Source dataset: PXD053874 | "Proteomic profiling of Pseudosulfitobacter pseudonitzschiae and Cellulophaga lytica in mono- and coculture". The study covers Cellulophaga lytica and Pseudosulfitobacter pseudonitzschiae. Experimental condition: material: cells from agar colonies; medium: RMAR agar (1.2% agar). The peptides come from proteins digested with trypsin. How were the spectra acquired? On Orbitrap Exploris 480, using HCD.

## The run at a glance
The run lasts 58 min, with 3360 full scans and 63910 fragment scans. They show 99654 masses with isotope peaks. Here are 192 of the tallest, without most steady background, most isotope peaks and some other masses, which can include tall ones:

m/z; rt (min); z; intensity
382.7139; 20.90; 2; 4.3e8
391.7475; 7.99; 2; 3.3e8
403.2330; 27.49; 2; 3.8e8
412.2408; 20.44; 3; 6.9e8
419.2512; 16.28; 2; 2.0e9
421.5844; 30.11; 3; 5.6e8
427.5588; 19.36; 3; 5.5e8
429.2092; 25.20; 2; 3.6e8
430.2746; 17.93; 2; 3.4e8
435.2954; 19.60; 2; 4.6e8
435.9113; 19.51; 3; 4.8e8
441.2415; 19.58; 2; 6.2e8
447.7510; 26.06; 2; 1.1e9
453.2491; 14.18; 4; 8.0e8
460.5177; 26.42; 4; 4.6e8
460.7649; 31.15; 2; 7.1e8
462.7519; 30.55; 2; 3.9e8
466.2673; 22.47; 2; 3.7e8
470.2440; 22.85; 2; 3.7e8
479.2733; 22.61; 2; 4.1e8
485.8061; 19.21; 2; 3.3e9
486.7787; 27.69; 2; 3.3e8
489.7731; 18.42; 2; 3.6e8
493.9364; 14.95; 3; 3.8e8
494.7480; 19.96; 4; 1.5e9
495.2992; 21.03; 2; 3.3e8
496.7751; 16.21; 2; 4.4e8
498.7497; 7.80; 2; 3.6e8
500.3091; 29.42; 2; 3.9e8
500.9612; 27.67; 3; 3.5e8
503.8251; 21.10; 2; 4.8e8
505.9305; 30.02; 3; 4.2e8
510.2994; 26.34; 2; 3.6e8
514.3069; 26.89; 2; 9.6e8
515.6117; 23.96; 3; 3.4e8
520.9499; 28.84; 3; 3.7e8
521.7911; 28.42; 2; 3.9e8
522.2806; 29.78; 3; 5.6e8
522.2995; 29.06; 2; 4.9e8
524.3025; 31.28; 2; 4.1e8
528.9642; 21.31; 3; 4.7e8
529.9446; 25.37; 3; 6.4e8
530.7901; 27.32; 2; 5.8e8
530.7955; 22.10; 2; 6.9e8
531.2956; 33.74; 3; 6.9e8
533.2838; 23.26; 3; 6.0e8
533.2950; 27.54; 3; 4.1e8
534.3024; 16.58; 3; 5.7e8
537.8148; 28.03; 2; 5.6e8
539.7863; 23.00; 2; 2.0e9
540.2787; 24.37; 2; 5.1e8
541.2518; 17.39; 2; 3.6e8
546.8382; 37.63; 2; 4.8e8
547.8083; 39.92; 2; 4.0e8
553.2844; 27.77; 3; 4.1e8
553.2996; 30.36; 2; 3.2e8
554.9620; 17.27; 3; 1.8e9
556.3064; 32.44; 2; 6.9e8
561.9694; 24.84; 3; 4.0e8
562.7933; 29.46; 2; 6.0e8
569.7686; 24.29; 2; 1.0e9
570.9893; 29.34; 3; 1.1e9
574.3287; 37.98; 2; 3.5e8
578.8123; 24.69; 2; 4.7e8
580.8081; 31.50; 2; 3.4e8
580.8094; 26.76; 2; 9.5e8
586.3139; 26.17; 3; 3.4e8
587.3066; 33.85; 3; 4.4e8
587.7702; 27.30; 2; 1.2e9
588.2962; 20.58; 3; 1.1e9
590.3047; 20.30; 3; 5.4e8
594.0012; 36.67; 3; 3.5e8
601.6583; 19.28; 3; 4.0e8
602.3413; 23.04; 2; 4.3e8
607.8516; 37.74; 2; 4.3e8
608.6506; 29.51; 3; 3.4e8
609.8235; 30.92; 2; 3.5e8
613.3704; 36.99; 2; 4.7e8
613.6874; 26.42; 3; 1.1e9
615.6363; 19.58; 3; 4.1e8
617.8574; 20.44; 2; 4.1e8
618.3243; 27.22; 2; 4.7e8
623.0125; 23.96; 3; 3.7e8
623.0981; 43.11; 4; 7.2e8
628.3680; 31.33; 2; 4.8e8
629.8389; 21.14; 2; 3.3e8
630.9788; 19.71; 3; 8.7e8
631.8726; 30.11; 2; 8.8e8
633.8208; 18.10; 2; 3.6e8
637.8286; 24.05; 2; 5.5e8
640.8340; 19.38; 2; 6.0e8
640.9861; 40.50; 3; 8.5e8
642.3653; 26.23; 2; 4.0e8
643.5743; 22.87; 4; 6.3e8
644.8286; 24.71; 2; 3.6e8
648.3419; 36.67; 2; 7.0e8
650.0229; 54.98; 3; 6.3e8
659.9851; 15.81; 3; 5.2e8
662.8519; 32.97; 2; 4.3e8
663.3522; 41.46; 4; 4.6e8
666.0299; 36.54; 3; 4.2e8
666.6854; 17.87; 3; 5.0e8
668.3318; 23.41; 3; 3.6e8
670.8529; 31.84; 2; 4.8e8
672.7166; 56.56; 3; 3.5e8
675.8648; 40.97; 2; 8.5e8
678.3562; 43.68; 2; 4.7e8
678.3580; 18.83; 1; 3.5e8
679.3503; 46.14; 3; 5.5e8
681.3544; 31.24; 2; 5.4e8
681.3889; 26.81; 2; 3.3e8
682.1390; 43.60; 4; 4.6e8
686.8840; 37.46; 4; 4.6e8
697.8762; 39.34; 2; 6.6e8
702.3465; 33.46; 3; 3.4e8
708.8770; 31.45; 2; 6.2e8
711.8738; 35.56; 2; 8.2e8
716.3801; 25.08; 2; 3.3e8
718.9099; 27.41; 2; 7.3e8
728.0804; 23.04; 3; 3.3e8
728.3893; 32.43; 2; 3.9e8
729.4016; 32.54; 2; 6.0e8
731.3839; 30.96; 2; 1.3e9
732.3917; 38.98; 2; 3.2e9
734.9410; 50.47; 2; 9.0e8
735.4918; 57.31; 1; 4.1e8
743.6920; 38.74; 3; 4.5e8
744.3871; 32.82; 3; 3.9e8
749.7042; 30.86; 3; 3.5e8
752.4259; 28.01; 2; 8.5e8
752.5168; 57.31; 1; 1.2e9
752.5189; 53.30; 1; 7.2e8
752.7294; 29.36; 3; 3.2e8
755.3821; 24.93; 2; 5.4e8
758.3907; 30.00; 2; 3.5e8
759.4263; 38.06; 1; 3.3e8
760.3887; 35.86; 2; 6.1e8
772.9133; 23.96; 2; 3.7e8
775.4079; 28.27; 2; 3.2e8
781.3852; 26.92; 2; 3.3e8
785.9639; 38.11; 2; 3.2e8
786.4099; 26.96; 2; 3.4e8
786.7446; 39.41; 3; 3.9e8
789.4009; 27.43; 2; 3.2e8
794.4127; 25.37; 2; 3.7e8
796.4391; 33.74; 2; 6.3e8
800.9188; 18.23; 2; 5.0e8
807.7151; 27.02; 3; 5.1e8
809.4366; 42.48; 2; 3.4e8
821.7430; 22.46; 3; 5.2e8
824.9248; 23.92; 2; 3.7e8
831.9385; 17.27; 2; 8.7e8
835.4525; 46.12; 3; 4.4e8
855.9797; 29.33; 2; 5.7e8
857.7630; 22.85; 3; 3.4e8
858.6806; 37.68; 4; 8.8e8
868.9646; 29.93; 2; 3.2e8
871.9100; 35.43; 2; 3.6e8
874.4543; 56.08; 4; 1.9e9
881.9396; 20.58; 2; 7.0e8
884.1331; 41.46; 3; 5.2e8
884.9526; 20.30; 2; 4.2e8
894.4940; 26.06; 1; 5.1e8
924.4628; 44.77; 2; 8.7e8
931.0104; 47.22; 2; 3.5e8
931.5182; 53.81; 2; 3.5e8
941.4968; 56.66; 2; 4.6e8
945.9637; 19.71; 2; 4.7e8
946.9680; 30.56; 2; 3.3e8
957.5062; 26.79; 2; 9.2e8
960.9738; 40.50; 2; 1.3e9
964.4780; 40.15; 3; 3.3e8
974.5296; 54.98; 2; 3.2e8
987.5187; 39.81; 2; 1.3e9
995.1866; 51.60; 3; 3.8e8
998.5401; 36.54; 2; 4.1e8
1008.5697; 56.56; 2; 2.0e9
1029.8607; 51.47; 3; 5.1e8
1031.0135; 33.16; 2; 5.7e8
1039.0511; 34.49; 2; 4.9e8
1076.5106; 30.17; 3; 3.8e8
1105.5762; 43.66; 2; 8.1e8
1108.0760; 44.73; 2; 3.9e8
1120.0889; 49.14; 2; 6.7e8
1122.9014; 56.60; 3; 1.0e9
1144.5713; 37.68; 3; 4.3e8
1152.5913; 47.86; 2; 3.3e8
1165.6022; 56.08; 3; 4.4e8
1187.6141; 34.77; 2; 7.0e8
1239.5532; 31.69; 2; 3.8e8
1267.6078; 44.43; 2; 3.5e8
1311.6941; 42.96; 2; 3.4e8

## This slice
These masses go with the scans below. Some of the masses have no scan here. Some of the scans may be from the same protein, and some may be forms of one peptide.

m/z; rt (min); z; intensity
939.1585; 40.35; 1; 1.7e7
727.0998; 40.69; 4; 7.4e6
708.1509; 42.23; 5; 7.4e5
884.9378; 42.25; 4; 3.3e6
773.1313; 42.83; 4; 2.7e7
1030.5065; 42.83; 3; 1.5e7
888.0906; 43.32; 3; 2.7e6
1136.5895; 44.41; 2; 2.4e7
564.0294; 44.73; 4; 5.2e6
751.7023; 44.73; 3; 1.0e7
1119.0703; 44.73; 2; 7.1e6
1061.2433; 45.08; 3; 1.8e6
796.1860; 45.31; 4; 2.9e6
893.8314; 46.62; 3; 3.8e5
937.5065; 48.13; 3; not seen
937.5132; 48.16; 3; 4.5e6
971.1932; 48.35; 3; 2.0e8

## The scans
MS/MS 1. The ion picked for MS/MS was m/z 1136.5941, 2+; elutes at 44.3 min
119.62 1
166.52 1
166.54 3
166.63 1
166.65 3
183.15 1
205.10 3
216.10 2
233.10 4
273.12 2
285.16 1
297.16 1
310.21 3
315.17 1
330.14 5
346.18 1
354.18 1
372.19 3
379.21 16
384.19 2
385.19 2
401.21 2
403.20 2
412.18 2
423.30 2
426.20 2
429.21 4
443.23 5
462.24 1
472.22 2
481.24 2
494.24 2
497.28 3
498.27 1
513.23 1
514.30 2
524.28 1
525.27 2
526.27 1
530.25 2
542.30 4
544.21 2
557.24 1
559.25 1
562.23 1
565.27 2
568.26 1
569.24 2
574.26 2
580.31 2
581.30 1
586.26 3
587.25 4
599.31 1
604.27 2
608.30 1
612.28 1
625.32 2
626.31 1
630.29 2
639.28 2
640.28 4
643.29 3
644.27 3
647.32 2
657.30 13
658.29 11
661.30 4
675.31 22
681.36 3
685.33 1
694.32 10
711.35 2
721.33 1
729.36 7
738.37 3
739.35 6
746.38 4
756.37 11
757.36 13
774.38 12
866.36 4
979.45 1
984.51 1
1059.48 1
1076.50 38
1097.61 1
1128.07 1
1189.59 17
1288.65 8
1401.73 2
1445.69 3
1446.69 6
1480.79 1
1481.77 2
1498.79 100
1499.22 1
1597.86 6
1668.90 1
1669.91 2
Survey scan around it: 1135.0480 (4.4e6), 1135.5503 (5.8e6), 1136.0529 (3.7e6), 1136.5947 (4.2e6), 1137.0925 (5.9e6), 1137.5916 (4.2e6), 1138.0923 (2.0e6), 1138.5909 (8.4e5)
Fragment assignments:
* 379.21 = y3+
* 494.24 = y4+
* 565.27 = y5+
* 694.32 = y6+
* 866.36 = y8+
* 979.45 = y9+
* 1076.50 = y10+
* 1189.59 = y11+
* 1288.65 = y12+
* 1401.73 = y13+
* 1498.79 = y14+
* 1597.86 = y15+
* 1668.90 = y16+
* 233.10 = b2+
* 346.18 = b3+
* 403.20 = b4+
* 604.27 = b6+
* 675.31 = b7+
* 774.38 = b8+
* 1059.48 = y10-NH3+
* 1481.77 = y14-NH3+
* 385.19 = b4-H2O+
* 472.22 = b5-H2O+
* 586.26 = b6-H2O+
* 587.25 = b6-NH3+
* 657.30 = b7-H2O+
* 658.29 = b7-NH3+
* 756.37 = b8-H2O+
* 757.36 = b8-NH3+
* 205.10 = a2+
* 647.32 = a7+
* 746.38 = a8+
* 1128.07 = precursor-NH3++
* 273.12 = int(SNA)
* 285.16 = int(NAV)
* 310.21 = int(VPI)
* 330.14 = int(GSNA)
* 372.19 = int(LGSN)
* 423.30 = int(PIVL)
* 1669.91 = y16+ iso1
Call: TMLGSNAVPIVLPIGDEADFRG
Confidence in the match: confident
Competing matches: n/a

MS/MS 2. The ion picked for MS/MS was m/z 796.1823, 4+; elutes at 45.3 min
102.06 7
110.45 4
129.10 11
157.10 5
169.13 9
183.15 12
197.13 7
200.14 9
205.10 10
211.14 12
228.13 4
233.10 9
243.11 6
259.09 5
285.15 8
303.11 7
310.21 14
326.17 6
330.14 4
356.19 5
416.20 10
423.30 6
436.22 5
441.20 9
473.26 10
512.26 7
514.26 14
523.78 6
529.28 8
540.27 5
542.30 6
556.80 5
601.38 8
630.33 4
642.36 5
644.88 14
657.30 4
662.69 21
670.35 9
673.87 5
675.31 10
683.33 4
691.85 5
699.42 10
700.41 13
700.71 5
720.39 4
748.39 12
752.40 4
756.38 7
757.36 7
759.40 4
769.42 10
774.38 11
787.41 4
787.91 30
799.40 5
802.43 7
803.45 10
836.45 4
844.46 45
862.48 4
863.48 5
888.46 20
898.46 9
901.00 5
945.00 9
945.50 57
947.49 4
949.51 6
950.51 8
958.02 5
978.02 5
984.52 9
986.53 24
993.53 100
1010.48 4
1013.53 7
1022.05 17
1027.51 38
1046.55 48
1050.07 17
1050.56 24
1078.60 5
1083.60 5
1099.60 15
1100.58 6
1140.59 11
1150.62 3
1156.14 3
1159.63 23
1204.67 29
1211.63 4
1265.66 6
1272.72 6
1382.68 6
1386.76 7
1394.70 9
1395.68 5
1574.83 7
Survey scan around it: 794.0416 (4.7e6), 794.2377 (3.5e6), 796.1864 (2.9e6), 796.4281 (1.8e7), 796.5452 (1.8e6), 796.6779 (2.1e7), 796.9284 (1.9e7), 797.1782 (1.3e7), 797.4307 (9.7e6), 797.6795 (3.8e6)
Against scan 1, this peptide measures about 909.53 Da heavier. The peaks in common include scan 1's b2+, b7+ and b8+.
Fragment assignments:
* 601.38 = y5+
* 644.88 = y11++
* 802.43 = y14++
* 888.46 = y16++
* 945.00 = y17++
* 993.53 = y18++
* 662.69 = y18+++
* 1050.07 = y19++
* 1099.60 = y20++
* 1156.14 = y21++
* 1204.67 = y22++
* 803.45 = y22+++
* 233.10 = b2+
* 675.31 = b7+
* 774.38 = b8+
* 984.52 = b10+
* 1083.60 = b11+
* 1386.76 = y12-NH3+
* 657.30 = b7-H2O+
* 756.38 = b8-H2O+
* 205.10 = a2+
* 285.15 = int(NAV)
* 310.21 = int(VPI)
* 330.14 = int(GSNA)
* 423.30 = int(PIVL)
* 102.06 = imm. E
Call: TMLGSNAVPIVLPIGDEADFRGIVDLAKNR
Confidence in the match: probable
Competing matches: n/a

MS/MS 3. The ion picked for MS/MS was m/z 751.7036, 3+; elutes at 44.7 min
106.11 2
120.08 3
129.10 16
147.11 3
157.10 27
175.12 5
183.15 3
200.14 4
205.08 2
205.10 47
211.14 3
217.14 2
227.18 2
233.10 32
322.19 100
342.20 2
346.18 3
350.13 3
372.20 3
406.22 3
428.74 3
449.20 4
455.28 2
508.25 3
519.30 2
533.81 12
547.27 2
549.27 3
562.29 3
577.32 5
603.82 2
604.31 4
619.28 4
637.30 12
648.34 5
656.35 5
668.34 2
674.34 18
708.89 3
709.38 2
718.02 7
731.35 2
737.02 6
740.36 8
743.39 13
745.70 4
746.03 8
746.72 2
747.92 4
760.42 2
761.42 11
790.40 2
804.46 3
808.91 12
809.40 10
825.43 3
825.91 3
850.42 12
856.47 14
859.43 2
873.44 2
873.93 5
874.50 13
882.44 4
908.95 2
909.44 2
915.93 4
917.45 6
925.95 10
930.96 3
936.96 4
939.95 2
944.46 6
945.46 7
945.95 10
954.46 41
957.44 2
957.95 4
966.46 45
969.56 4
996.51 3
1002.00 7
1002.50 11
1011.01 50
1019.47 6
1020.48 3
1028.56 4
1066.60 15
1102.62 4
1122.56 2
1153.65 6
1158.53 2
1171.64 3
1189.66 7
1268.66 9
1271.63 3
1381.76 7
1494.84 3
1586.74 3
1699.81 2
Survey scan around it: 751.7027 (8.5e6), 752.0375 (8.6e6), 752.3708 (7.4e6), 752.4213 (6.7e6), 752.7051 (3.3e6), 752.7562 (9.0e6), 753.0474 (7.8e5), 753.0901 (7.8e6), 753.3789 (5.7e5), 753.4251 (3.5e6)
Fragment assignments:
* 175.12 = y1+
* 322.19 = y2+
* 508.25 = y4+
* 637.30 = y5+
* 740.36 = y13++
* 882.44 = y16++
* 925.95 = y17++
* 954.46 = y18++
* 1011.01 = y19++
* 674.34 = y19+++
* 718.02 = y20+++
* 233.10 = b2+
* 346.18 = b3+
* 619.28 = y5-H2O+
* 731.35 = y13-H2O++
* 873.44 = y16-H2O++
* 873.93 = y16-NH3++
* 917.45 = y17-NH3++
* 945.46 = y18-H2O++
* 945.95 = y18-NH3++
* 1002.00 = y19-H2O++
* 1002.50 = y19-NH3++
* 205.10 = a2+
* 745.70 = precursor-H2O+++
* 746.03 = precursor-NH3+++
* 183.15 = int(PI-CO)
* 211.14 = int(PI)
* 120.08 = imm. F
Call: TMLGSNAVPIVLPIGDEADFR with a calcium ion in place of two protons (+37.947 Da) (unlocalised)
Confidence in the match: probable
Competing matches: n/a

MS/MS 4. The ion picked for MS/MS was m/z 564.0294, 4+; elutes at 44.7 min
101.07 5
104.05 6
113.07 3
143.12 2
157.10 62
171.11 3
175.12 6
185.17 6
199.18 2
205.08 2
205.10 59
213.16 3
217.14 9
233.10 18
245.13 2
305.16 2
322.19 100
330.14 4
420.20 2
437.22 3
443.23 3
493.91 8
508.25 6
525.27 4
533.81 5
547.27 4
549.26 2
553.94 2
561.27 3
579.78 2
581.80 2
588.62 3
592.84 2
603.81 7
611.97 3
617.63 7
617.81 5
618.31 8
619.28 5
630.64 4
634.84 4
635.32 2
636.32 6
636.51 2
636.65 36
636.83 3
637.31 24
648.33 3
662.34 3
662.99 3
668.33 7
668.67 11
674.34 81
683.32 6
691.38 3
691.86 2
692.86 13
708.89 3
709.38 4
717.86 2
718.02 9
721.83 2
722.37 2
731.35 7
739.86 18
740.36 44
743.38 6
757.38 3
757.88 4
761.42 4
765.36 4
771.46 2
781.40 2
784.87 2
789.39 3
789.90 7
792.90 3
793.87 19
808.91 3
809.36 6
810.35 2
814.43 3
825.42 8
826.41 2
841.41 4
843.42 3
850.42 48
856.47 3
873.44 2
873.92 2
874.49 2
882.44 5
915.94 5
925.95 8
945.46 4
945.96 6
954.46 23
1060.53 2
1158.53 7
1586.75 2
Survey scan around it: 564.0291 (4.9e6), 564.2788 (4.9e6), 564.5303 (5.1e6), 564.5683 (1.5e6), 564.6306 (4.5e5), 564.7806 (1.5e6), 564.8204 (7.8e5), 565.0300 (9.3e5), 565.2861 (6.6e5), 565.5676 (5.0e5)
The same neutral mass as scan 3, in a different charge state and at about the same time. The peaks in common include that scan's b2+, y1+, y2+, y4+, y13++, y16++, y17++ and y18++.
Fragment assignments:
* 175.12 = y1+
* 322.19 = y2+
* 437.22 = y3+
* 508.25 = y4+
* 740.36 = y13++
* 789.90 = y14++
* 825.42 = y15++
* 882.44 = y16++
* 925.95 = y17++
* 954.46 = y18++
* 233.10 = b2+
* 305.16 = y2-NH3+
* 619.28 = y5-H2O+
* 683.32 = y12-NH3++
* 731.35 = y13-H2O++
* 873.44 = y16-H2O++
* 873.92 = y16-NH3++
* 945.46 = y18-H2O++
* 945.96 = y18-NH3++
* 205.10 = a2+
* 330.14 = int(GSNA)
* 104.05 = imm. M
Call: TMLGSNAVPIVLPIGDEADFR with a calcium ion in place of two protons (+37.947 Da) (unlocalised)
Confidence in the match: probable
Competing matches: n/a

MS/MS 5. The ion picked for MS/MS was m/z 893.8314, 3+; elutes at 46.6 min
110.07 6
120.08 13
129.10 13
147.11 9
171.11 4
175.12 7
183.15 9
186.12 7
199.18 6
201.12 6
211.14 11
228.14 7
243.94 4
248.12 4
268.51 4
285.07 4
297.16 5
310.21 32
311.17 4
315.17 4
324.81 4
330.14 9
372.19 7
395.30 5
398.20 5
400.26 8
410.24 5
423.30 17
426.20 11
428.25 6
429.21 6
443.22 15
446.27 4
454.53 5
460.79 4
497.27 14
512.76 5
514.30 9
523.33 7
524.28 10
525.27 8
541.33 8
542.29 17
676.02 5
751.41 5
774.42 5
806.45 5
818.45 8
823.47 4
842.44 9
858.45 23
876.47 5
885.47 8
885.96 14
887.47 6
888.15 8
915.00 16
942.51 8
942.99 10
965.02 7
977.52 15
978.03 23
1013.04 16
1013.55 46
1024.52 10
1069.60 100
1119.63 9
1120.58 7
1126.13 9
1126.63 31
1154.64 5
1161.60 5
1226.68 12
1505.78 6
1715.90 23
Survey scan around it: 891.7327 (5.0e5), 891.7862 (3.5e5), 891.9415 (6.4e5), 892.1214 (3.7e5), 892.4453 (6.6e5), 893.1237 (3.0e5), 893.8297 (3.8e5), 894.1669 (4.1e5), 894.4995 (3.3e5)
Fragment assignments:
* 147.11 = y1+
* 446.27 = y4+
* 1505.78 = y14+
* 1715.90 = y16+
* 858.45 = y16++
* 915.00 = y17++
* 1069.60 = y20++
* 1154.64 = y22++
* 171.11 = b2+
* 372.19 = b4+
* 443.22 = b5+
* 542.29 = b6+
* 129.10 = y1-H2O+
* 201.12 = y2-NH3+
* 428.25 = y4-H2O+
* 426.20 = b5-NH3+
* 524.28 = b6-H2O+
* 525.27 = b6-NH3+
* 514.30 = a6+
* 888.15 = precursor-NH3+++
* 310.21 = int(VPI)
* 330.14 = int(GSNA)
* 423.30 = int(PIVL)
* 120.08 = imm. F
Call: LGSNAVPIVLPIGDEADFRGIVDLAK
Confidence in the match: probable
Competing matches: n/a

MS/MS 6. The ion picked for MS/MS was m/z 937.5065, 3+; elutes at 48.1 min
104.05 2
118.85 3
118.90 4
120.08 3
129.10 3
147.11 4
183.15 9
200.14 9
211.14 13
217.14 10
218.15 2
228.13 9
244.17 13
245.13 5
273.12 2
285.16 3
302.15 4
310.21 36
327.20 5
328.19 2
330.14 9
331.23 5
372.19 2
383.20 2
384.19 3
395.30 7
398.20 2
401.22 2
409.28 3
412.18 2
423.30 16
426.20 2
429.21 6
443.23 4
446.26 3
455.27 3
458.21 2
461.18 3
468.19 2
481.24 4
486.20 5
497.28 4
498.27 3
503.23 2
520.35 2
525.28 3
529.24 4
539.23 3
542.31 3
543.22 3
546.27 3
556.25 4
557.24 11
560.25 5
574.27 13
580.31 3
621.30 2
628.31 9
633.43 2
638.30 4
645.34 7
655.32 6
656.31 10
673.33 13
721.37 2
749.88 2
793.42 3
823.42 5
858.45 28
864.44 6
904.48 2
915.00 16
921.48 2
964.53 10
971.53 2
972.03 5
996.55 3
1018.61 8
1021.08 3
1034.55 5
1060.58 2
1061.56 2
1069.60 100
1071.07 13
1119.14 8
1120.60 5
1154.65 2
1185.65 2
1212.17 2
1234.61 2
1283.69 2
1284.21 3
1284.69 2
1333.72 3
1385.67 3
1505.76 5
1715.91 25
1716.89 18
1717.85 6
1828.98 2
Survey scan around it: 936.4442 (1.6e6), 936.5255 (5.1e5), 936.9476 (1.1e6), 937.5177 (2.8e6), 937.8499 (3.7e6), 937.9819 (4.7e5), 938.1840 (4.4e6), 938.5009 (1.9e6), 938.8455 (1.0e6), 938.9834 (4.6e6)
Compared with scan 5, this peptide measures about 131.03 Da heavier. Recurring here: that scan's y1+, y4+, y14+, y16+, y16++, y17++, y20++ and y22++. Moved by the same mass: scan 5's b6+ to 673.33 (b7+ here).
Fragment assignments:
* 147.11 = y1+
* 218.15 = y2+
* 331.23 = y3+
* 446.26 = y4+
* 1018.61 = y9+
* 1333.72 = y12+
* 1505.76 = y14+
* 1715.91 = y16+
* 858.45 = y16++
* 1828.98 = y17+
* 915.00 = y17++
* 964.53 = y18++
* 1021.08 = y19++
* 1069.60 = y20++
* 1119.14 = y21++
* 1154.65 = y22++
* 1283.69 = y25++
* 245.13 = b2+
* 302.15 = b3+
* 503.23 = b5+
* 574.27 = b6+
* 673.33 = b7+
* 129.10 = y1-H2O+
* 200.14 = y2-H2O+
* 1060.58 = y20-H2O++
* 486.20 = b5-NH3+
* 556.25 = b6-H2O+
* 557.24 = b6-NH3+
* 655.32 = b7-H2O+
* 656.31 = b7-NH3+
* 217.14 = a2+
* 645.34 = a7+
* 183.15 = int(PI-CO)
* 211.14 = int(PI)
* 273.12 = int(SNA)
* 285.16 = int(NAV)
* 310.21 = int(VPI)
* 328.19 = int(IVD)
* 330.14 = int(GSNA)
* 372.19 = int(LGSN)
* 383.20 = int(PIGD)
* 409.28 = int(VPIV)
* 423.30 = int(PIVL)
* 520.35 = int(PIVLP)
* 633.43 = int(PIVLPI)
* 104.05 = imm. M
* 120.08 = imm. F
Call: MLGSNAVPIVLPIGDEADFRGIVDLAK
Confidence in the match: probable
Competing matches: n/a

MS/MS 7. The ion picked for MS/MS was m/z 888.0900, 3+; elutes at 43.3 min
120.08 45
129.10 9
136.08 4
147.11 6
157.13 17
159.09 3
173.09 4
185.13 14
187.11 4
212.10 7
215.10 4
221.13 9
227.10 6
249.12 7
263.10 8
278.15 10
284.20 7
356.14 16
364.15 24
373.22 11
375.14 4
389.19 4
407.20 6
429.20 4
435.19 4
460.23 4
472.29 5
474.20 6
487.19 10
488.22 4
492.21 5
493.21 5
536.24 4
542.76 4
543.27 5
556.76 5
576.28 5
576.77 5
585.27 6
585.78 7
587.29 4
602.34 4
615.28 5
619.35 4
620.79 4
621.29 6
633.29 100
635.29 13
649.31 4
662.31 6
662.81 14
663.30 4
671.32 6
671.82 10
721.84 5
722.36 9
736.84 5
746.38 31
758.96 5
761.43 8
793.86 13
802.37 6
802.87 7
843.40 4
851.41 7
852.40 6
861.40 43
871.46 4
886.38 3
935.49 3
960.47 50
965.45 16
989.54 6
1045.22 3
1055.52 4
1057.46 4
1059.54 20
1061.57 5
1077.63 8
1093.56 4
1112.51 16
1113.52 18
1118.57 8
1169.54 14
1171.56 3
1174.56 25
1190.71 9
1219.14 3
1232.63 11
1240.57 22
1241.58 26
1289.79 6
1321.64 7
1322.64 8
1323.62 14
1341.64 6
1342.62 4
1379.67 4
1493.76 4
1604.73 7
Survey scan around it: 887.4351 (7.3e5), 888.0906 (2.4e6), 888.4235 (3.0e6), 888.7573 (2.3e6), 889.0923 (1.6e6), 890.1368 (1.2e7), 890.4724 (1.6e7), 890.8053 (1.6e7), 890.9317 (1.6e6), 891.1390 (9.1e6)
Fragment assignments:
* 147.11 = y1+
* 278.15 = y2+
* 407.20 = y3+
* 536.24 = y4+
* 633.29 = y5+
* 746.38 = y6+
* 861.40 = y7+
* 960.47 = y8+
* 1059.54 = y9+
* 1174.56 = y10+
* 1321.64 = y11+
* 185.13 = b2+
* 284.20 = b3+
* 722.36 = b6+
* 851.41 = b7+
* 965.45 = b8+
* 1112.51 = b9+
* 556.76 = b9++
* 1169.54 = b10+
* 585.27 = b10++
* 1240.57 = b11+
* 620.79 = b11++
* 1341.64 = b12+
* 671.32 = b12++
* 802.37 = b14++
* 129.10 = y1-H2O+
* 389.19 = y3-H2O+
* 615.28 = y5-H2O+
* 843.40 = y7-H2O+
* 576.28 = b10-H2O++
* 576.77 = b10-NH3++
* 1323.62 = b12-H2O+
* 662.31 = b12-H2O++
* 662.81 = b12-NH3++
* 157.13 = a2+
* 173.09 = int(AT)
* 187.11 = int(DV-CO)
* 215.10 = int(DV)
* 221.13 = int(TF-CO)
* 227.10 = int(PE)
* 249.12 = int(TF)
* 263.10 = int(FD)
* 356.14 = int(PEE)
* 364.15 = int(TFD)
* 429.20 = int(DVVD)
* 435.19 = int(ATFD)
* 487.19 = int(PEEM)
* 120.08 = imm. F
* 159.09 = imm. W
* 585.78 = b10++ iso1
* 621.29 = b11++ iso1
* 802.87 = b14++ iso1
* 1113.52 = b9+ iso1
* 1241.58 = b11+ iso1
* 1322.64 = y11+ iso1
Call: AIVWHDENFGATFDVVDIPEEMK
Confidence in the match: confident
Competing matches: n/a

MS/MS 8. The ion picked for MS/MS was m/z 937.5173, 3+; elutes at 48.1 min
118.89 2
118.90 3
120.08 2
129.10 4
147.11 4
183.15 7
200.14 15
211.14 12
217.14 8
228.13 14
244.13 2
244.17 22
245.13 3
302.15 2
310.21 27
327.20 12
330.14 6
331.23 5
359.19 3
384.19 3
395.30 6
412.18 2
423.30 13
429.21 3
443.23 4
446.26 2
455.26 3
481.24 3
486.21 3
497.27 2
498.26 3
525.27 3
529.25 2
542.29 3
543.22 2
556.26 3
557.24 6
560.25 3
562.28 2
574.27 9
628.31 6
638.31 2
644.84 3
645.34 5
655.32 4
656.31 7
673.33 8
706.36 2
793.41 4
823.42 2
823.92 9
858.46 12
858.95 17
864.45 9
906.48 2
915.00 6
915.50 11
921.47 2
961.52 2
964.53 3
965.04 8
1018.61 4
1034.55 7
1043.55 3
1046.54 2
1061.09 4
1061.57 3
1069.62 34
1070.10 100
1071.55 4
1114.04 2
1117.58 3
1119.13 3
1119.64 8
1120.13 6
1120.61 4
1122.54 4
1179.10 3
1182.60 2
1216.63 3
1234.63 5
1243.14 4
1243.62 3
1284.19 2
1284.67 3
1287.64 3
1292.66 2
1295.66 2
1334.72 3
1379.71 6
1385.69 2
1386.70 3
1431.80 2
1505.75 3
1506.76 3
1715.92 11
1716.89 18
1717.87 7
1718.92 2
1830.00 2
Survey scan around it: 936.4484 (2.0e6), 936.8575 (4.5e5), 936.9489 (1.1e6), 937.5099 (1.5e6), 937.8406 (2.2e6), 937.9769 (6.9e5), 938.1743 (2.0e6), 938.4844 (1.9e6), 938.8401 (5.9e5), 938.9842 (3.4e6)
Same precursor as scan 6 and at about the same time. Shared peaks include that scan's y3+, y4+, y9+, y14+, y16++, y17++, y18++ and y21++.
Fragment assignments:
* 147.11 = y1+
* 331.23 = y3+
* 446.26 = y4+
* 1018.61 = y9+
* 1505.75 = y14+
* 858.46 = y16++
* 915.00 = y17++
* 964.53 = y18++
* 1119.13 = y21++
* 245.13 = b2+
* 302.15 = b3+
* 574.27 = b6+
* 673.33 = b7+
* 129.10 = y1-H2O+
* 200.14 = y2-H2O+
* 906.48 = y17-NH3++
* 1061.09 = y20-NH3++
* 486.21 = b5-NH3+
* 556.26 = b6-H2O+
* 557.24 = b6-NH3+
* 655.32 = b7-H2O+
* 656.31 = b7-NH3+
* 217.14 = a2+
* 645.34 = a7+
* 120.08 = imm. F
* 858.95 = y16++ iso1
* 915.50 = y17++ iso1
* 1119.64 = y21++ iso1
* 1506.76 = y14+ iso1
Call: MLGSNAVPIVLPIGDEADFRGIVDLAK
Confidence in the match: probable
Competing matches: n/a

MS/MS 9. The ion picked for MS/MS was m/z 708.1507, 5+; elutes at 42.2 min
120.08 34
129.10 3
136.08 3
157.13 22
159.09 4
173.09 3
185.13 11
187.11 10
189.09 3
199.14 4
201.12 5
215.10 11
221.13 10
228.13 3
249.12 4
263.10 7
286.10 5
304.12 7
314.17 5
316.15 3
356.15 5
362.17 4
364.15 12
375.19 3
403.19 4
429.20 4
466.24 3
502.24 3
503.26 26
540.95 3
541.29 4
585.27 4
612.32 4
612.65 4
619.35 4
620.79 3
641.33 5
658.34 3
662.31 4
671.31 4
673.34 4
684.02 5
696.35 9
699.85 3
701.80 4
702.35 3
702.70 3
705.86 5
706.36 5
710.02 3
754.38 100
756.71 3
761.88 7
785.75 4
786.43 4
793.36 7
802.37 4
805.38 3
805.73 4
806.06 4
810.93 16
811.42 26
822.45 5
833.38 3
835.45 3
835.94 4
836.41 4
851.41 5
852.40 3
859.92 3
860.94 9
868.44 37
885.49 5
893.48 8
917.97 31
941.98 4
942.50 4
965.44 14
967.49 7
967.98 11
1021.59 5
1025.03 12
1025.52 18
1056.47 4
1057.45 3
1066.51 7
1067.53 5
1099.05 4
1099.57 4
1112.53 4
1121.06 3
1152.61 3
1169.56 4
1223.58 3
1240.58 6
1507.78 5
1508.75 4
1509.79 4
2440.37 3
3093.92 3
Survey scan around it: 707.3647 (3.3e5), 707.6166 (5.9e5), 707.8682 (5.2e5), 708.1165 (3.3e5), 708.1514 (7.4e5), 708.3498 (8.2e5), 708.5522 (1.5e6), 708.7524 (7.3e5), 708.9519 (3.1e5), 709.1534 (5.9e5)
Compared with scan 7, the neutral mass is about 874.47 Da heavier. Shared peaks include scan 7's b8+, b9+, b10+, b10++, b11+, b11++, b12++ and b14++. Shifted by that mass: scan 7's y1+ to 1021.59 (y8+ here), y2+ to 1152.61 (y9+ here), y5+ to 1507.78 (y12+ here).
Fragment assignments:
* 466.24 = y3+
* 822.45 = y6+
* 893.48 = y7+
* 1021.59 = y8+
* 1152.61 = y9+
* 641.33 = y10++
* 705.86 = y11++
* 1507.78 = y12+
* 754.38 = y12++
* 503.26 = y12+++
* 810.93 = y13++
* 540.95 = y13+++
* 868.44 = y14++
* 917.97 = y15++
* 612.32 = y15+++
* 967.49 = y16++
* 1025.03 = y17++
* 185.13 = b2+
* 851.41 = b7+
* 965.44 = b8+
* 1112.53 = b9+
* 1169.56 = b10+
* 585.27 = b10++
* 1240.58 = b11+
* 620.79 = b11++
* 671.31 = b12++
* 802.37 = b14++
* 859.92 = y14-NH3++
* 662.31 = b12-H2O++
* 793.36 = b14-H2O++
* 157.13 = a2+
* 173.09 = int(AT)
* 187.11 = int(DV-CO)
* 199.14 = int(VV)
* 215.10 = int(DV)
* 221.13 = int(TF-CO)
* 249.12 = int(TF)
* 263.10 = int(FD)
* 314.17 = int(DVV)
* 356.15 = int(PEE)
* 362.17 = int(FDV)
* 364.15 = int(TFD)
* 429.20 = int(DVVD)
* 120.08 = imm. F
* 136.08 = imm. Y
* 159.09 = imm. W
* 541.29 = y13+++ iso1
* 706.36 = y11++ iso1
* 967.98 = y16++ iso1
Call: AIVWHDENFGATFDVVDIPEEMKAEVKQYR
Confidence in the match: confident
Competing matches: n/a

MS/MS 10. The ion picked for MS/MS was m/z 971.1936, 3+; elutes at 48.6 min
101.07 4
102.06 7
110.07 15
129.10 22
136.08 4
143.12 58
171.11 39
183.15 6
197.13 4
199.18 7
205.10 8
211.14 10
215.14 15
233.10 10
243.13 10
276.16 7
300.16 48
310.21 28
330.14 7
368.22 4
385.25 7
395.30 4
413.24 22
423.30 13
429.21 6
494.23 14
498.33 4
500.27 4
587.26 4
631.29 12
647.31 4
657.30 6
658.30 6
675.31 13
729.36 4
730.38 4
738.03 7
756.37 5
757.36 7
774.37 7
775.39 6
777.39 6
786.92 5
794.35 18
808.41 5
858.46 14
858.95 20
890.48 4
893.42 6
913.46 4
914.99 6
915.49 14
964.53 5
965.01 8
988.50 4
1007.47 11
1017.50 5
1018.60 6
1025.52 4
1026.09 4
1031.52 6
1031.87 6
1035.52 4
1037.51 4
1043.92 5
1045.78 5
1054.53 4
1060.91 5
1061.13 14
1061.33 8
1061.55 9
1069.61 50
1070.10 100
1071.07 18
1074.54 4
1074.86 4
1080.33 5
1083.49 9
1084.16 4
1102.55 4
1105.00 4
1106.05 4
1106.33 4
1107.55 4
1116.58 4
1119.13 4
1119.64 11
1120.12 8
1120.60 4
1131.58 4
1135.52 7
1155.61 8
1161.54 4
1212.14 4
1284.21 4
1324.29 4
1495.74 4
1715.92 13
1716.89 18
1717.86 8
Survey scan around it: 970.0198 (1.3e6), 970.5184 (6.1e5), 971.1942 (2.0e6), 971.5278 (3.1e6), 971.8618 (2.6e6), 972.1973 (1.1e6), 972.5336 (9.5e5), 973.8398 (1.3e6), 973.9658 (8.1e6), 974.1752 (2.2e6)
Compared with scan 8, the neutral mass is about 101.03 Da heavier. Shared peaks include scan 8's y9+, y16++, y17++, y18++ and y21++.
Fragment assignments:
* 1018.60 = y9+
* 1715.92 = y16+
* 858.46 = y16++
* 914.99 = y17++
* 964.53 = y18++
* 1069.61 = y20++
* 1119.13 = y21++
* 233.10 = b2+
* 675.31 = b7+
* 129.10 = y1-H2O+
* 587.26 = b6-NH3+
* 657.30 = b7-H2O+
* 658.30 = b7-NH3+
* 756.37 = b8-H2O+
* 757.36 = b8-NH3+
* 205.10 = a2+
* 102.06 = imm. E
* 858.95 = y16++ iso1
* 1119.64 = y21++ iso1
Call: TMLGSNAVPIVLPIGDEADFRGIVDLAK
Confidence in the match: probable
Competing matches: n/a

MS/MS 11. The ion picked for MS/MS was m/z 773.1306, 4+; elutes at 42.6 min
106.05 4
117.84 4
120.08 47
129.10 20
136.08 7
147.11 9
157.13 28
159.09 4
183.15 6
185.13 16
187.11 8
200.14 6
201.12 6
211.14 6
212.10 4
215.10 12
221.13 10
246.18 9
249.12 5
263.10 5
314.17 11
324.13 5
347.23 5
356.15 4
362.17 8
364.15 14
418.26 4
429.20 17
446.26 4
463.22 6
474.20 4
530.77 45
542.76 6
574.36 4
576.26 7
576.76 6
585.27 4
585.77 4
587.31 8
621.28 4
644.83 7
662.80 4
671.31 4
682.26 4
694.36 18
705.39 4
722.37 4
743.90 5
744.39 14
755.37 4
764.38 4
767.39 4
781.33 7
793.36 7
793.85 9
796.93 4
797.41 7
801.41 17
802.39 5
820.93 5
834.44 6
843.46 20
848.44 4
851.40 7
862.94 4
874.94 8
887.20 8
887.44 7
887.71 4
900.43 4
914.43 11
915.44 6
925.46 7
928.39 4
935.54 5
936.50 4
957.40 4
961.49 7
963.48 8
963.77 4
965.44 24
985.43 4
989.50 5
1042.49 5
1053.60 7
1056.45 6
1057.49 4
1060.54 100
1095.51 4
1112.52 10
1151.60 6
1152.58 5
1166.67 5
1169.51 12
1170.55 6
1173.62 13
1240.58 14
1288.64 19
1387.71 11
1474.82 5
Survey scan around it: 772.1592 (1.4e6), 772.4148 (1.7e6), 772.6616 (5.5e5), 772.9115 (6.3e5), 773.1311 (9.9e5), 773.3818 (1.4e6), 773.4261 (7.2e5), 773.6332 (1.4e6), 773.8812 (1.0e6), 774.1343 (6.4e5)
Relative to scan 7, this peptide measures about 427.25 Da heavier. Recurring here: that scan's b6+, b7+, b8+, b9+, b10++, b11+, b12++ and y1+. Shifted by that mass: that scan's y2+ to 705.39 (y6+ here), y3+ to 834.44 (y7+ here), y4+ to 963.48 (y8+ here), y5+ to 1060.54 (y9+ here), y6+ to 1173.62 (y10+ here).
Fragment assignments:
* 147.11 = y1+
* 246.18 = y2+
* 446.26 = y4+
* 574.36 = y5+
* 705.39 = y6+
* 834.44 = y7+
* 963.48 = y8+
* 1060.54 = y9+
* 530.77 = y9++
* 1173.62 = y10+
* 587.31 = y10++
* 1288.64 = y11+
* 644.83 = y11++
* 1387.71 = y12+
* 694.36 = y12++
* 743.90 = y13++
* 801.41 = y14++
* 874.94 = y15++
* 925.46 = y16++
* 989.50 = y18++
* 755.37 = y26++++
* 185.13 = b2+
* 722.37 = b6+
* 851.40 = b7+
* 965.44 = b8+
* 1112.52 = b9+
* 585.27 = b10++
* 1240.58 = b11+
* 671.31 = b12++
* 129.10 = y1-H2O+
* 576.26 = b10-H2O++
* 576.76 = b10-NH3++
* 662.80 = b12-NH3++
* 793.36 = b14-H2O++
* 793.85 = b14-NH3++
* 157.13 = a2+
* 183.15 = int(IP-CO)
* 187.11 = int(DV-CO)
* 200.14 = int(KA)
* 211.14 = int(IP)
* 215.10 = int(DV)
* 221.13 = int(TF-CO)
* 249.12 = int(TF)
* 263.10 = int(FD)
* 314.17 = int(DVV)
* 356.15 = int(PEE)
* 362.17 = int(FDV)
* 364.15 = int(TFD)
* 429.20 = int(DVVD)
* 463.22 = int(TFDV)
* 120.08 = imm. F
* 159.09 = imm. W
* 585.77 = b10++ iso1
Call: AIVWHDENFGATFDVVDIPEEMKAEVK
Confidence in the match: confident
Competing matches: n/a
Probable second peptide in the scan: TKAESLNVPIISEQEFLAKLS (3+), giving y1+ 106.05, y3+ 347.23, y4+ 418.26, b8+ 843.46, b10+ 1053.60, b11+ 1166.67, y13+ 1474.82

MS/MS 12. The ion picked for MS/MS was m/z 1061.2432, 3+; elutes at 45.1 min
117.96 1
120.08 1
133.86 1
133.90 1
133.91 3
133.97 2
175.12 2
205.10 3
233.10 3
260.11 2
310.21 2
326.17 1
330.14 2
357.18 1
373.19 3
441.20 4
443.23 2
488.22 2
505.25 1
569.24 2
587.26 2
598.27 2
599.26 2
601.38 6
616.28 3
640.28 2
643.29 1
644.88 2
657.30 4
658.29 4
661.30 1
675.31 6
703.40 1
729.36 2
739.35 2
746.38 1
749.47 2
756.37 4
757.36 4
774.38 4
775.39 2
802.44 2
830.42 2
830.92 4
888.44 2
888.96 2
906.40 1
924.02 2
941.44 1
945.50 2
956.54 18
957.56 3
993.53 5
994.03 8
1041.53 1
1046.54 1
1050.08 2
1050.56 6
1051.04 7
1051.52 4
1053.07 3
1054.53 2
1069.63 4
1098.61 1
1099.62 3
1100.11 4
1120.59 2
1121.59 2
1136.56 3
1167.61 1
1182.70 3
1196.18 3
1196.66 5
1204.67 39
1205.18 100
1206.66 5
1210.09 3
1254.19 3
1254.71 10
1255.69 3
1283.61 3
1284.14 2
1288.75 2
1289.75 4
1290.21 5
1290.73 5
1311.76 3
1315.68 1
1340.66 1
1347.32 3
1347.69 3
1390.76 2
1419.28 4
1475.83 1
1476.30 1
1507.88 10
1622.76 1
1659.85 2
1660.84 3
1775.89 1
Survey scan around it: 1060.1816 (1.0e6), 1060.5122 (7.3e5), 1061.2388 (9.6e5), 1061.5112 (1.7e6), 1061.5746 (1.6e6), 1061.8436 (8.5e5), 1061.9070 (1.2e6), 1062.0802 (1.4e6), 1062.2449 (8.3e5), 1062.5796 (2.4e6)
The same neutral mass as scan 2, in a different charge state and at about the same time. Shared peaks include that scan's y5+, y11++, y14++, y16++, y18++, y19++, y20++ and y22++.
Fragment assignments:
* 175.12 = y1+
* 601.38 = y5+
* 1288.75 = y11+
* 644.88 = y11++
* 802.44 = y14++
* 1775.89 = y16+
* 888.44 = y16++
* 993.53 = y18++
* 1050.08 = y19++
* 1099.62 = y20++
* 1204.67 = y22++
* 1254.19 = y23++
* 233.10 = b2+
* 675.31 = b7+
* 774.38 = b8+
* 1196.66 = b12+
* 1347.69 = b26++
* 587.26 = b6-NH3+
* 657.30 = b7-H2O+
* 658.29 = b7-NH3+
* 756.37 = b8-H2O+
* 757.36 = b8-NH3+
* 205.10 = a2+
* 310.21 = int(VPI)
* 330.14 = int(GSNA)
* 120.08 = imm. F
* 994.03 = y18++ iso1
* 1205.18 = y22++ iso1
Call: TMLGSNAVPIVLPIGDEADFRGIVDLAKNR
Confidence in the match: probable
Competing matches: n/a
Probable second peptide in the scan: QMIDQPVELLPGVESVLQK (2+), giving b2+ 260.11, b3+ 373.19, b4+ 488.22, b5+ 616.28, y6+ 703.40, b8+ 941.44, y9+ 956.54, b9+ 1054.53, y10+ 1069.63, b10+ 1167.61, y12+ 1311.76, y14+ 1507.88

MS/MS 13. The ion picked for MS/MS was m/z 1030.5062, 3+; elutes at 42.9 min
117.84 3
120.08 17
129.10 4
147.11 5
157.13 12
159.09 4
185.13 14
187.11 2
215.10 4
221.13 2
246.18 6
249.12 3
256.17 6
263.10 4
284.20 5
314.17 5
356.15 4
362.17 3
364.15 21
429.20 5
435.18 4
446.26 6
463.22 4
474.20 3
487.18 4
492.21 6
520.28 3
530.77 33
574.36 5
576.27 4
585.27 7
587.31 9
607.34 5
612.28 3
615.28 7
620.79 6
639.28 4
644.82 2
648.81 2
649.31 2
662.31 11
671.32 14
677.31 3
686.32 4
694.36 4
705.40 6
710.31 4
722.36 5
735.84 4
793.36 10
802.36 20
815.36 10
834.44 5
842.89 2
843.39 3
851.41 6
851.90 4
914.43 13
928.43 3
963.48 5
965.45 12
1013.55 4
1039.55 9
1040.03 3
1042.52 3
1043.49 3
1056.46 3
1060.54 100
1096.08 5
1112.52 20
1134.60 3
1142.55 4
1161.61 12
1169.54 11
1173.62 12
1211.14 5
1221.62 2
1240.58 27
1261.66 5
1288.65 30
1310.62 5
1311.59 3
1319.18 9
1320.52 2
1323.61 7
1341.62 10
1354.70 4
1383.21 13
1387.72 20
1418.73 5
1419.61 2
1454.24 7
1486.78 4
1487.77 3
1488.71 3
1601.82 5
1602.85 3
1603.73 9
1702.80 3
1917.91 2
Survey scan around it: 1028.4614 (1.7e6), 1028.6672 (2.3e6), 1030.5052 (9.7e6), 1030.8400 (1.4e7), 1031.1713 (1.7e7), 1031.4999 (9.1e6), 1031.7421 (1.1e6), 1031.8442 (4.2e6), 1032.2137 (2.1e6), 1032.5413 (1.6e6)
The same neutral mass as scan 11, at another charge and at about the same time. Shared peaks include scan 11's y9+, y9++, y10+, y10++, y11+, y11++, y12+ and y12++.
Fragment assignments:
* 147.11 = y1+
* 246.18 = y2+
* 446.26 = y4+
* 574.36 = y5+
* 705.40 = y6+
* 834.44 = y7+
* 963.48 = y8+
* 1060.54 = y9+
* 530.77 = y9++
* 1173.62 = y10+
* 587.31 = y10++
* 1288.65 = y11+
* 644.82 = y11++
* 1387.72 = y12+
* 694.36 = y12++
* 1486.78 = y13+
* 1601.82 = y14+
* 1310.62 = y23++
* 185.13 = b2+
* 284.20 = b3+
* 607.34 = b5+
* 722.36 = b6+
* 851.41 = b7+
* 965.45 = b8+
* 1112.52 = b9+
* 1169.54 = b10+
* 585.27 = b10++
* 1240.58 = b11+
* 620.79 = b11++
* 1341.62 = b12+
* 671.32 = b12++
* 1603.73 = b14+
* 802.36 = b14++
* 1702.80 = b15+
* 851.90 = b15++
* 129.10 = y1-H2O+
* 1042.52 = y9-H2O+
* 576.27 = b10-H2O++
* 612.28 = b11-NH3++
* 1323.61 = b12-H2O+
* 662.31 = b12-H2O++
* 735.84 = b13-H2O++
* 793.36 = b14-H2O++
* 842.89 = b15-H2O++
* 843.39 = b15-NH3++
* 157.13 = a2+
* 187.11 = int(DV-CO)
* 215.10 = int(DV)
* 221.13 = int(TF-CO)
* 249.12 = int(TF)
* 263.10 = int(FD)
* 314.17 = int(DVV)
* 356.15 = int(PEE)
* 362.17 = int(FDV)
* 364.15 = int(TFD)
* 429.20 = int(DVVD)
* 463.22 = int(TFDV)
* 487.18 = int(PEEM)
* 615.28 = int(PEEMK)
* 686.32 = int(PEEMKA)
* 120.08 = imm. F
* 159.09 = imm. W
Call: AIVWHDENFGATFDVVDIPEEMKAEVK
Confidence in the match: confident
Competing matches: n/a

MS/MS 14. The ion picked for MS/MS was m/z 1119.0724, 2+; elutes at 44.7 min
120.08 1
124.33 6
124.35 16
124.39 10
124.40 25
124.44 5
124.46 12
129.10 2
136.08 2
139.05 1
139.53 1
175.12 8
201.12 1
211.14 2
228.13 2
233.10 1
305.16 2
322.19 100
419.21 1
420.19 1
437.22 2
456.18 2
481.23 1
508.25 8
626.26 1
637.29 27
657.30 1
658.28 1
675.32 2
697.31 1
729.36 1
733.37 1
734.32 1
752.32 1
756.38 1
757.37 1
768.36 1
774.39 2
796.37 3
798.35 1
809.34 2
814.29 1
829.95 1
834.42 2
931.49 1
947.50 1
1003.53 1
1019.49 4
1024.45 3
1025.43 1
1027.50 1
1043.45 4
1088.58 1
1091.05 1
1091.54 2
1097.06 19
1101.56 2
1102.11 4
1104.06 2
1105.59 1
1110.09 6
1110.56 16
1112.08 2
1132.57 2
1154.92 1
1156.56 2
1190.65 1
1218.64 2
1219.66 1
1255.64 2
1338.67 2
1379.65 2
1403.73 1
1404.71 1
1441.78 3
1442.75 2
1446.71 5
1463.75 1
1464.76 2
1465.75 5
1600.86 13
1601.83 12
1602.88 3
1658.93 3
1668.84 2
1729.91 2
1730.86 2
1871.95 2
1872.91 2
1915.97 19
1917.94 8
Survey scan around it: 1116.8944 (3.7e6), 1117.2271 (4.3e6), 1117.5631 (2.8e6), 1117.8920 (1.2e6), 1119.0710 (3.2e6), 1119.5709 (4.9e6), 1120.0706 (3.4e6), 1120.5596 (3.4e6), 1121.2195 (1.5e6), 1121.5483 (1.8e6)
Fragment assignments: none
Call: no peptide assigned

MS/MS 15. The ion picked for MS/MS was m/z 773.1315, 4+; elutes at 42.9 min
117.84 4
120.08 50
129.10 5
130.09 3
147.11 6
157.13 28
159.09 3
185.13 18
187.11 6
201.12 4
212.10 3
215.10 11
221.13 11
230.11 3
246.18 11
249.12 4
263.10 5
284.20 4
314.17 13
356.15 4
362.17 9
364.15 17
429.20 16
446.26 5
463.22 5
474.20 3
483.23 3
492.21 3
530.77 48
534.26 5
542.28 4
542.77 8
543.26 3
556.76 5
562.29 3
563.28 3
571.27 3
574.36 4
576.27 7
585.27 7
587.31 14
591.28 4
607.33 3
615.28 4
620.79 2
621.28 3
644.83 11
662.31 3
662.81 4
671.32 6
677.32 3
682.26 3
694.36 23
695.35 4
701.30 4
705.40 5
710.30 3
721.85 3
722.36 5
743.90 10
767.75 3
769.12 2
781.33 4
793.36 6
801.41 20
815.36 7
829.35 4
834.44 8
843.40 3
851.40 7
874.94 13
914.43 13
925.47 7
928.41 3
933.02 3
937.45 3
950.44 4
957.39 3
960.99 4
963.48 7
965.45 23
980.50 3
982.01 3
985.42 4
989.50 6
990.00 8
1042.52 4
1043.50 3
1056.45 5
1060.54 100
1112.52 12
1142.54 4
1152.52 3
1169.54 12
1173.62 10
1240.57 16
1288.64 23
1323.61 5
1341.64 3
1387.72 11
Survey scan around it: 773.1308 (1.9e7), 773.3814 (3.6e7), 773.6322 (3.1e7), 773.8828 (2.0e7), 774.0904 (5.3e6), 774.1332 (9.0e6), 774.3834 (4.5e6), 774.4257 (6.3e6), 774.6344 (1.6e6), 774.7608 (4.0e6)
The same neutral mass as scan 13, in a different charge state and at about the same time. The peaks in common include that scan's y9+, y9++, y10+, y10++, y11+, y11++, y12+ and y12++.
Fragment assignments:
* 147.11 = y1+
* 246.18 = y2+
* 446.26 = y4+
* 574.36 = y5+
* 705.40 = y6+
* 834.44 = y7+
* 963.48 = y8+
* 1060.54 = y9+
* 530.77 = y9++
* 1173.62 = y10+
* 587.31 = y10++
* 1288.64 = y11+
* 644.83 = y11++
* 1387.72 = y12+
* 694.36 = y12++
* 743.90 = y13++
* 801.41 = y14++
* 874.94 = y15++
* 925.47 = y16++
* 960.99 = y17++
* 989.50 = y18++
* 185.13 = b2+
* 284.20 = b3+
* 722.36 = b6+
* 851.40 = b7+
* 965.45 = b8+
* 483.23 = b8++
* 1112.52 = b9+
* 556.76 = b9++
* 1169.54 = b10+
* 585.27 = b10++
* 1240.57 = b11+
* 620.79 = b11++
* 671.32 = b12++
* 129.10 = y1-H2O+
* 130.09 = y1-NH3+
* 1042.52 = y9-H2O+
* 1043.50 = y9-NH3+
* 1152.52 = b10-NH3+
* 576.27 = b10-H2O++
* 1323.61 = b12-H2O+
* 662.31 = b12-H2O++
* 793.36 = b14-H2O++
* 950.44 = b17-NH3++
* 157.13 = a2+
* 937.45 = a8+
* 187.11 = int(DV-CO)
* 212.10 = int(GAT-H2O)
* 215.10 = int(DV)
* 221.13 = int(TF-CO)
* 230.11 = int(GAT)
* 249.12 = int(TF)
* 263.10 = int(FD)
* 314.17 = int(DVV)
* 356.15 = int(PEE)
* 362.17 = int(FDV)
* 364.15 = int(TFD)
* 429.20 = int(DVVD)
* 463.22 = int(TFDV)
* 615.28 = int(PEEMK)
* 120.08 = imm. F
* 159.09 = imm. W
* 990.00 = y18++ iso1
Call: AIVWHDENFGATFDVVDIPEEMKAEVK
Confidence in the match: confident
Competing matches: n/a

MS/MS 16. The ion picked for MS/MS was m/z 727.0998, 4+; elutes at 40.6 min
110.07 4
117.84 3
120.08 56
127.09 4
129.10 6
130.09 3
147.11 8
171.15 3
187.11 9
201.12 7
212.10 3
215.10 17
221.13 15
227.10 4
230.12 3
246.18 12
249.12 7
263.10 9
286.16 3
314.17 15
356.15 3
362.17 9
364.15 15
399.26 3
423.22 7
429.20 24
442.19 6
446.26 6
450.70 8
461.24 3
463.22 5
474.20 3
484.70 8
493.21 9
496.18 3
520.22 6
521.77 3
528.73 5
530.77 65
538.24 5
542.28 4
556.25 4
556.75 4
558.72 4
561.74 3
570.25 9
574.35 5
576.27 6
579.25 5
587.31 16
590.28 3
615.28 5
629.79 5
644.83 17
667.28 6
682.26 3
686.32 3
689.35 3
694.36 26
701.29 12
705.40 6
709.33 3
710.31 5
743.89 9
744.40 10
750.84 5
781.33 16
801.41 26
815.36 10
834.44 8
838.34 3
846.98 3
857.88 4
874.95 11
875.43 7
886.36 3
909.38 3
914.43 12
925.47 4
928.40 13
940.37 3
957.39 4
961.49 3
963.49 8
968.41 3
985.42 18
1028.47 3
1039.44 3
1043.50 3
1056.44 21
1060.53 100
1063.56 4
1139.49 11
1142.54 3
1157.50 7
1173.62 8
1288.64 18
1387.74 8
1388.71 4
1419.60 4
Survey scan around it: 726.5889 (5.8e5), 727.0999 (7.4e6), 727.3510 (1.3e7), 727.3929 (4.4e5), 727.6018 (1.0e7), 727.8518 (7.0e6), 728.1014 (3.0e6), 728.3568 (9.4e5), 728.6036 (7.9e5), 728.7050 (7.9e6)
Relative to scan 11, the neutral mass is about 184.12 Da lighter. Shared peaks include that scan's y10++, y11+, y11++, y12++, y13++, y14++, y15++ and y16++. Moved by the same mass, divided by the ion's charge: that scan's b6+ to 538.24 (b4+ here), b7+ to 667.28 (b5+ here), b8+ to 781.33 (b6+ here), b9+ to 928.40 (b7+ here), b10++ to 493.21 (b8++ here).
Fragment assignments:
* 147.11 = y1+
* 246.18 = y2+
* 446.26 = y4+
* 574.35 = y5+
* 705.40 = y6+
* 834.44 = y7+
* 963.49 = y8+
* 1060.53 = y9+
* 530.77 = y9++
* 1173.62 = y10+
* 587.31 = y10++
* 1288.64 = y11+
* 644.83 = y11++
* 694.36 = y12++
* 743.89 = y13++
* 801.41 = y14++
* 874.95 = y15++
* 925.47 = y16++
* 286.16 = b2+
* 423.22 = b3+
* 538.24 = b4+
* 667.28 = b5+
* 781.33 = b6+
* 928.40 = b7+
* 985.42 = b8+
* 493.21 = b8++
* 1056.44 = b9+
* 528.73 = b9++
* 1157.50 = b10+
* 579.25 = b10++
* 1419.60 = b12+
* 710.31 = b12++
* 129.10 = y1-H2O+
* 130.09 = y1-NH3+
* 1043.50 = y9-NH3+
* 521.77 = y9-H2O++
* 484.70 = b8-NH3++
* 1039.44 = b9-NH3+
* 520.22 = b9-NH3++
* 1139.49 = b10-H2O+
* 570.25 = b10-H2O++
* 701.29 = b12-H2O++
* 750.84 = b13-H2O++
* 857.88 = b15-H2O++
* 914.43 = b16-H2O++
* 187.11 = int(DV-CO)
* 212.10 = int(GAT-H2O)
* 215.10 = int(DV)
* 221.13 = int(TF-CO)
* 227.10 = int(PE)
* 230.12 = int(GAT)
* 249.12 = int(TF)
* 263.10 = int(FD)
* 314.17 = int(DVV)
* 356.15 = int(PEE)
* 362.17 = int(FDV)
* 364.15 = int(TFD)
* 429.20 = int(DVVD)
* 461.24 = int(FDVV)
* 463.22 = int(TFDV)
* 496.18 = int(HDEN)
* 615.28 = int(PEEMK)
* 686.32 = int(PEEMKA)
* 110.07 = imm. H
* 120.08 = imm. F
* 744.40 = y13++ iso1
Call: VWHDENFGATFDVVDIPEEMKAEVK
Confidence in the match: confident
Competing matches: n/a

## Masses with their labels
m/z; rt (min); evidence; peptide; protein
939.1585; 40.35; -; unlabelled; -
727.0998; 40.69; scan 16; VWHDENFGATFDVVDIPEEMKAEVK; fusA
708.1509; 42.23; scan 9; AIVWHDENFGATFDVVDIPEEMKAEVKQYR; fusA
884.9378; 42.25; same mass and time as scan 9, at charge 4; AIVWHDENFGATFDVVDIPEEMKAEVKQYR; fusA
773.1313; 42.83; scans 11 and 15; AIVWHDENFGATFDVVDIPEEMKAEVK; fusA
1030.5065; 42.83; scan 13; AIVWHDENFGATFDVVDIPEEMKAEVK; fusA
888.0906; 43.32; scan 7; AIVWHDENFGATFDVVDIPEEMK; fusA
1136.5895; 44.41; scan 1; TMLGSNAVPIVLPIGDEADFRG; fusA
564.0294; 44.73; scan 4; TMLGSNAVPIVLPIGDEADFR with a calcium ion in place of two protons (+37.947 Da) (unlocalised); fusA
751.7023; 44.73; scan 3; TMLGSNAVPIVLPIGDEADFR plus a calcium ion in place of two protons (+37.947 Da), site not determined; fusA
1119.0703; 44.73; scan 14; unlabelled; -
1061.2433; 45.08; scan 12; TMLGSNAVPIVLPIGDEADFRGIVDLAKNR; fusA
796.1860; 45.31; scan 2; TMLGSNAVPIVLPIGDEADFRGIVDLAKNR; fusA
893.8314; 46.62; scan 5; LGSNAVPIVLPIGDEADFRGIVDLAK; fusA
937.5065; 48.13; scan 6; MLGSNAVPIVLPIGDEADFRGIVDLAK; fusA
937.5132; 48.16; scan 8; MLGSNAVPIVLPIGDEADFRGIVDLAK; fusA
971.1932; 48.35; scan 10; TMLGSNAVPIVLPIGDEADFRGIVDLAK; fusA

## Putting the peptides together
- Scans 1, 2, 3, 4, 5, 6, 7, 8, 9, 10, 11, 12, 13, 15 and 16: 10 peptides of Elongation factor G (fusA, F0REZ0). These scans cover residues 164-223 of its 710 residues.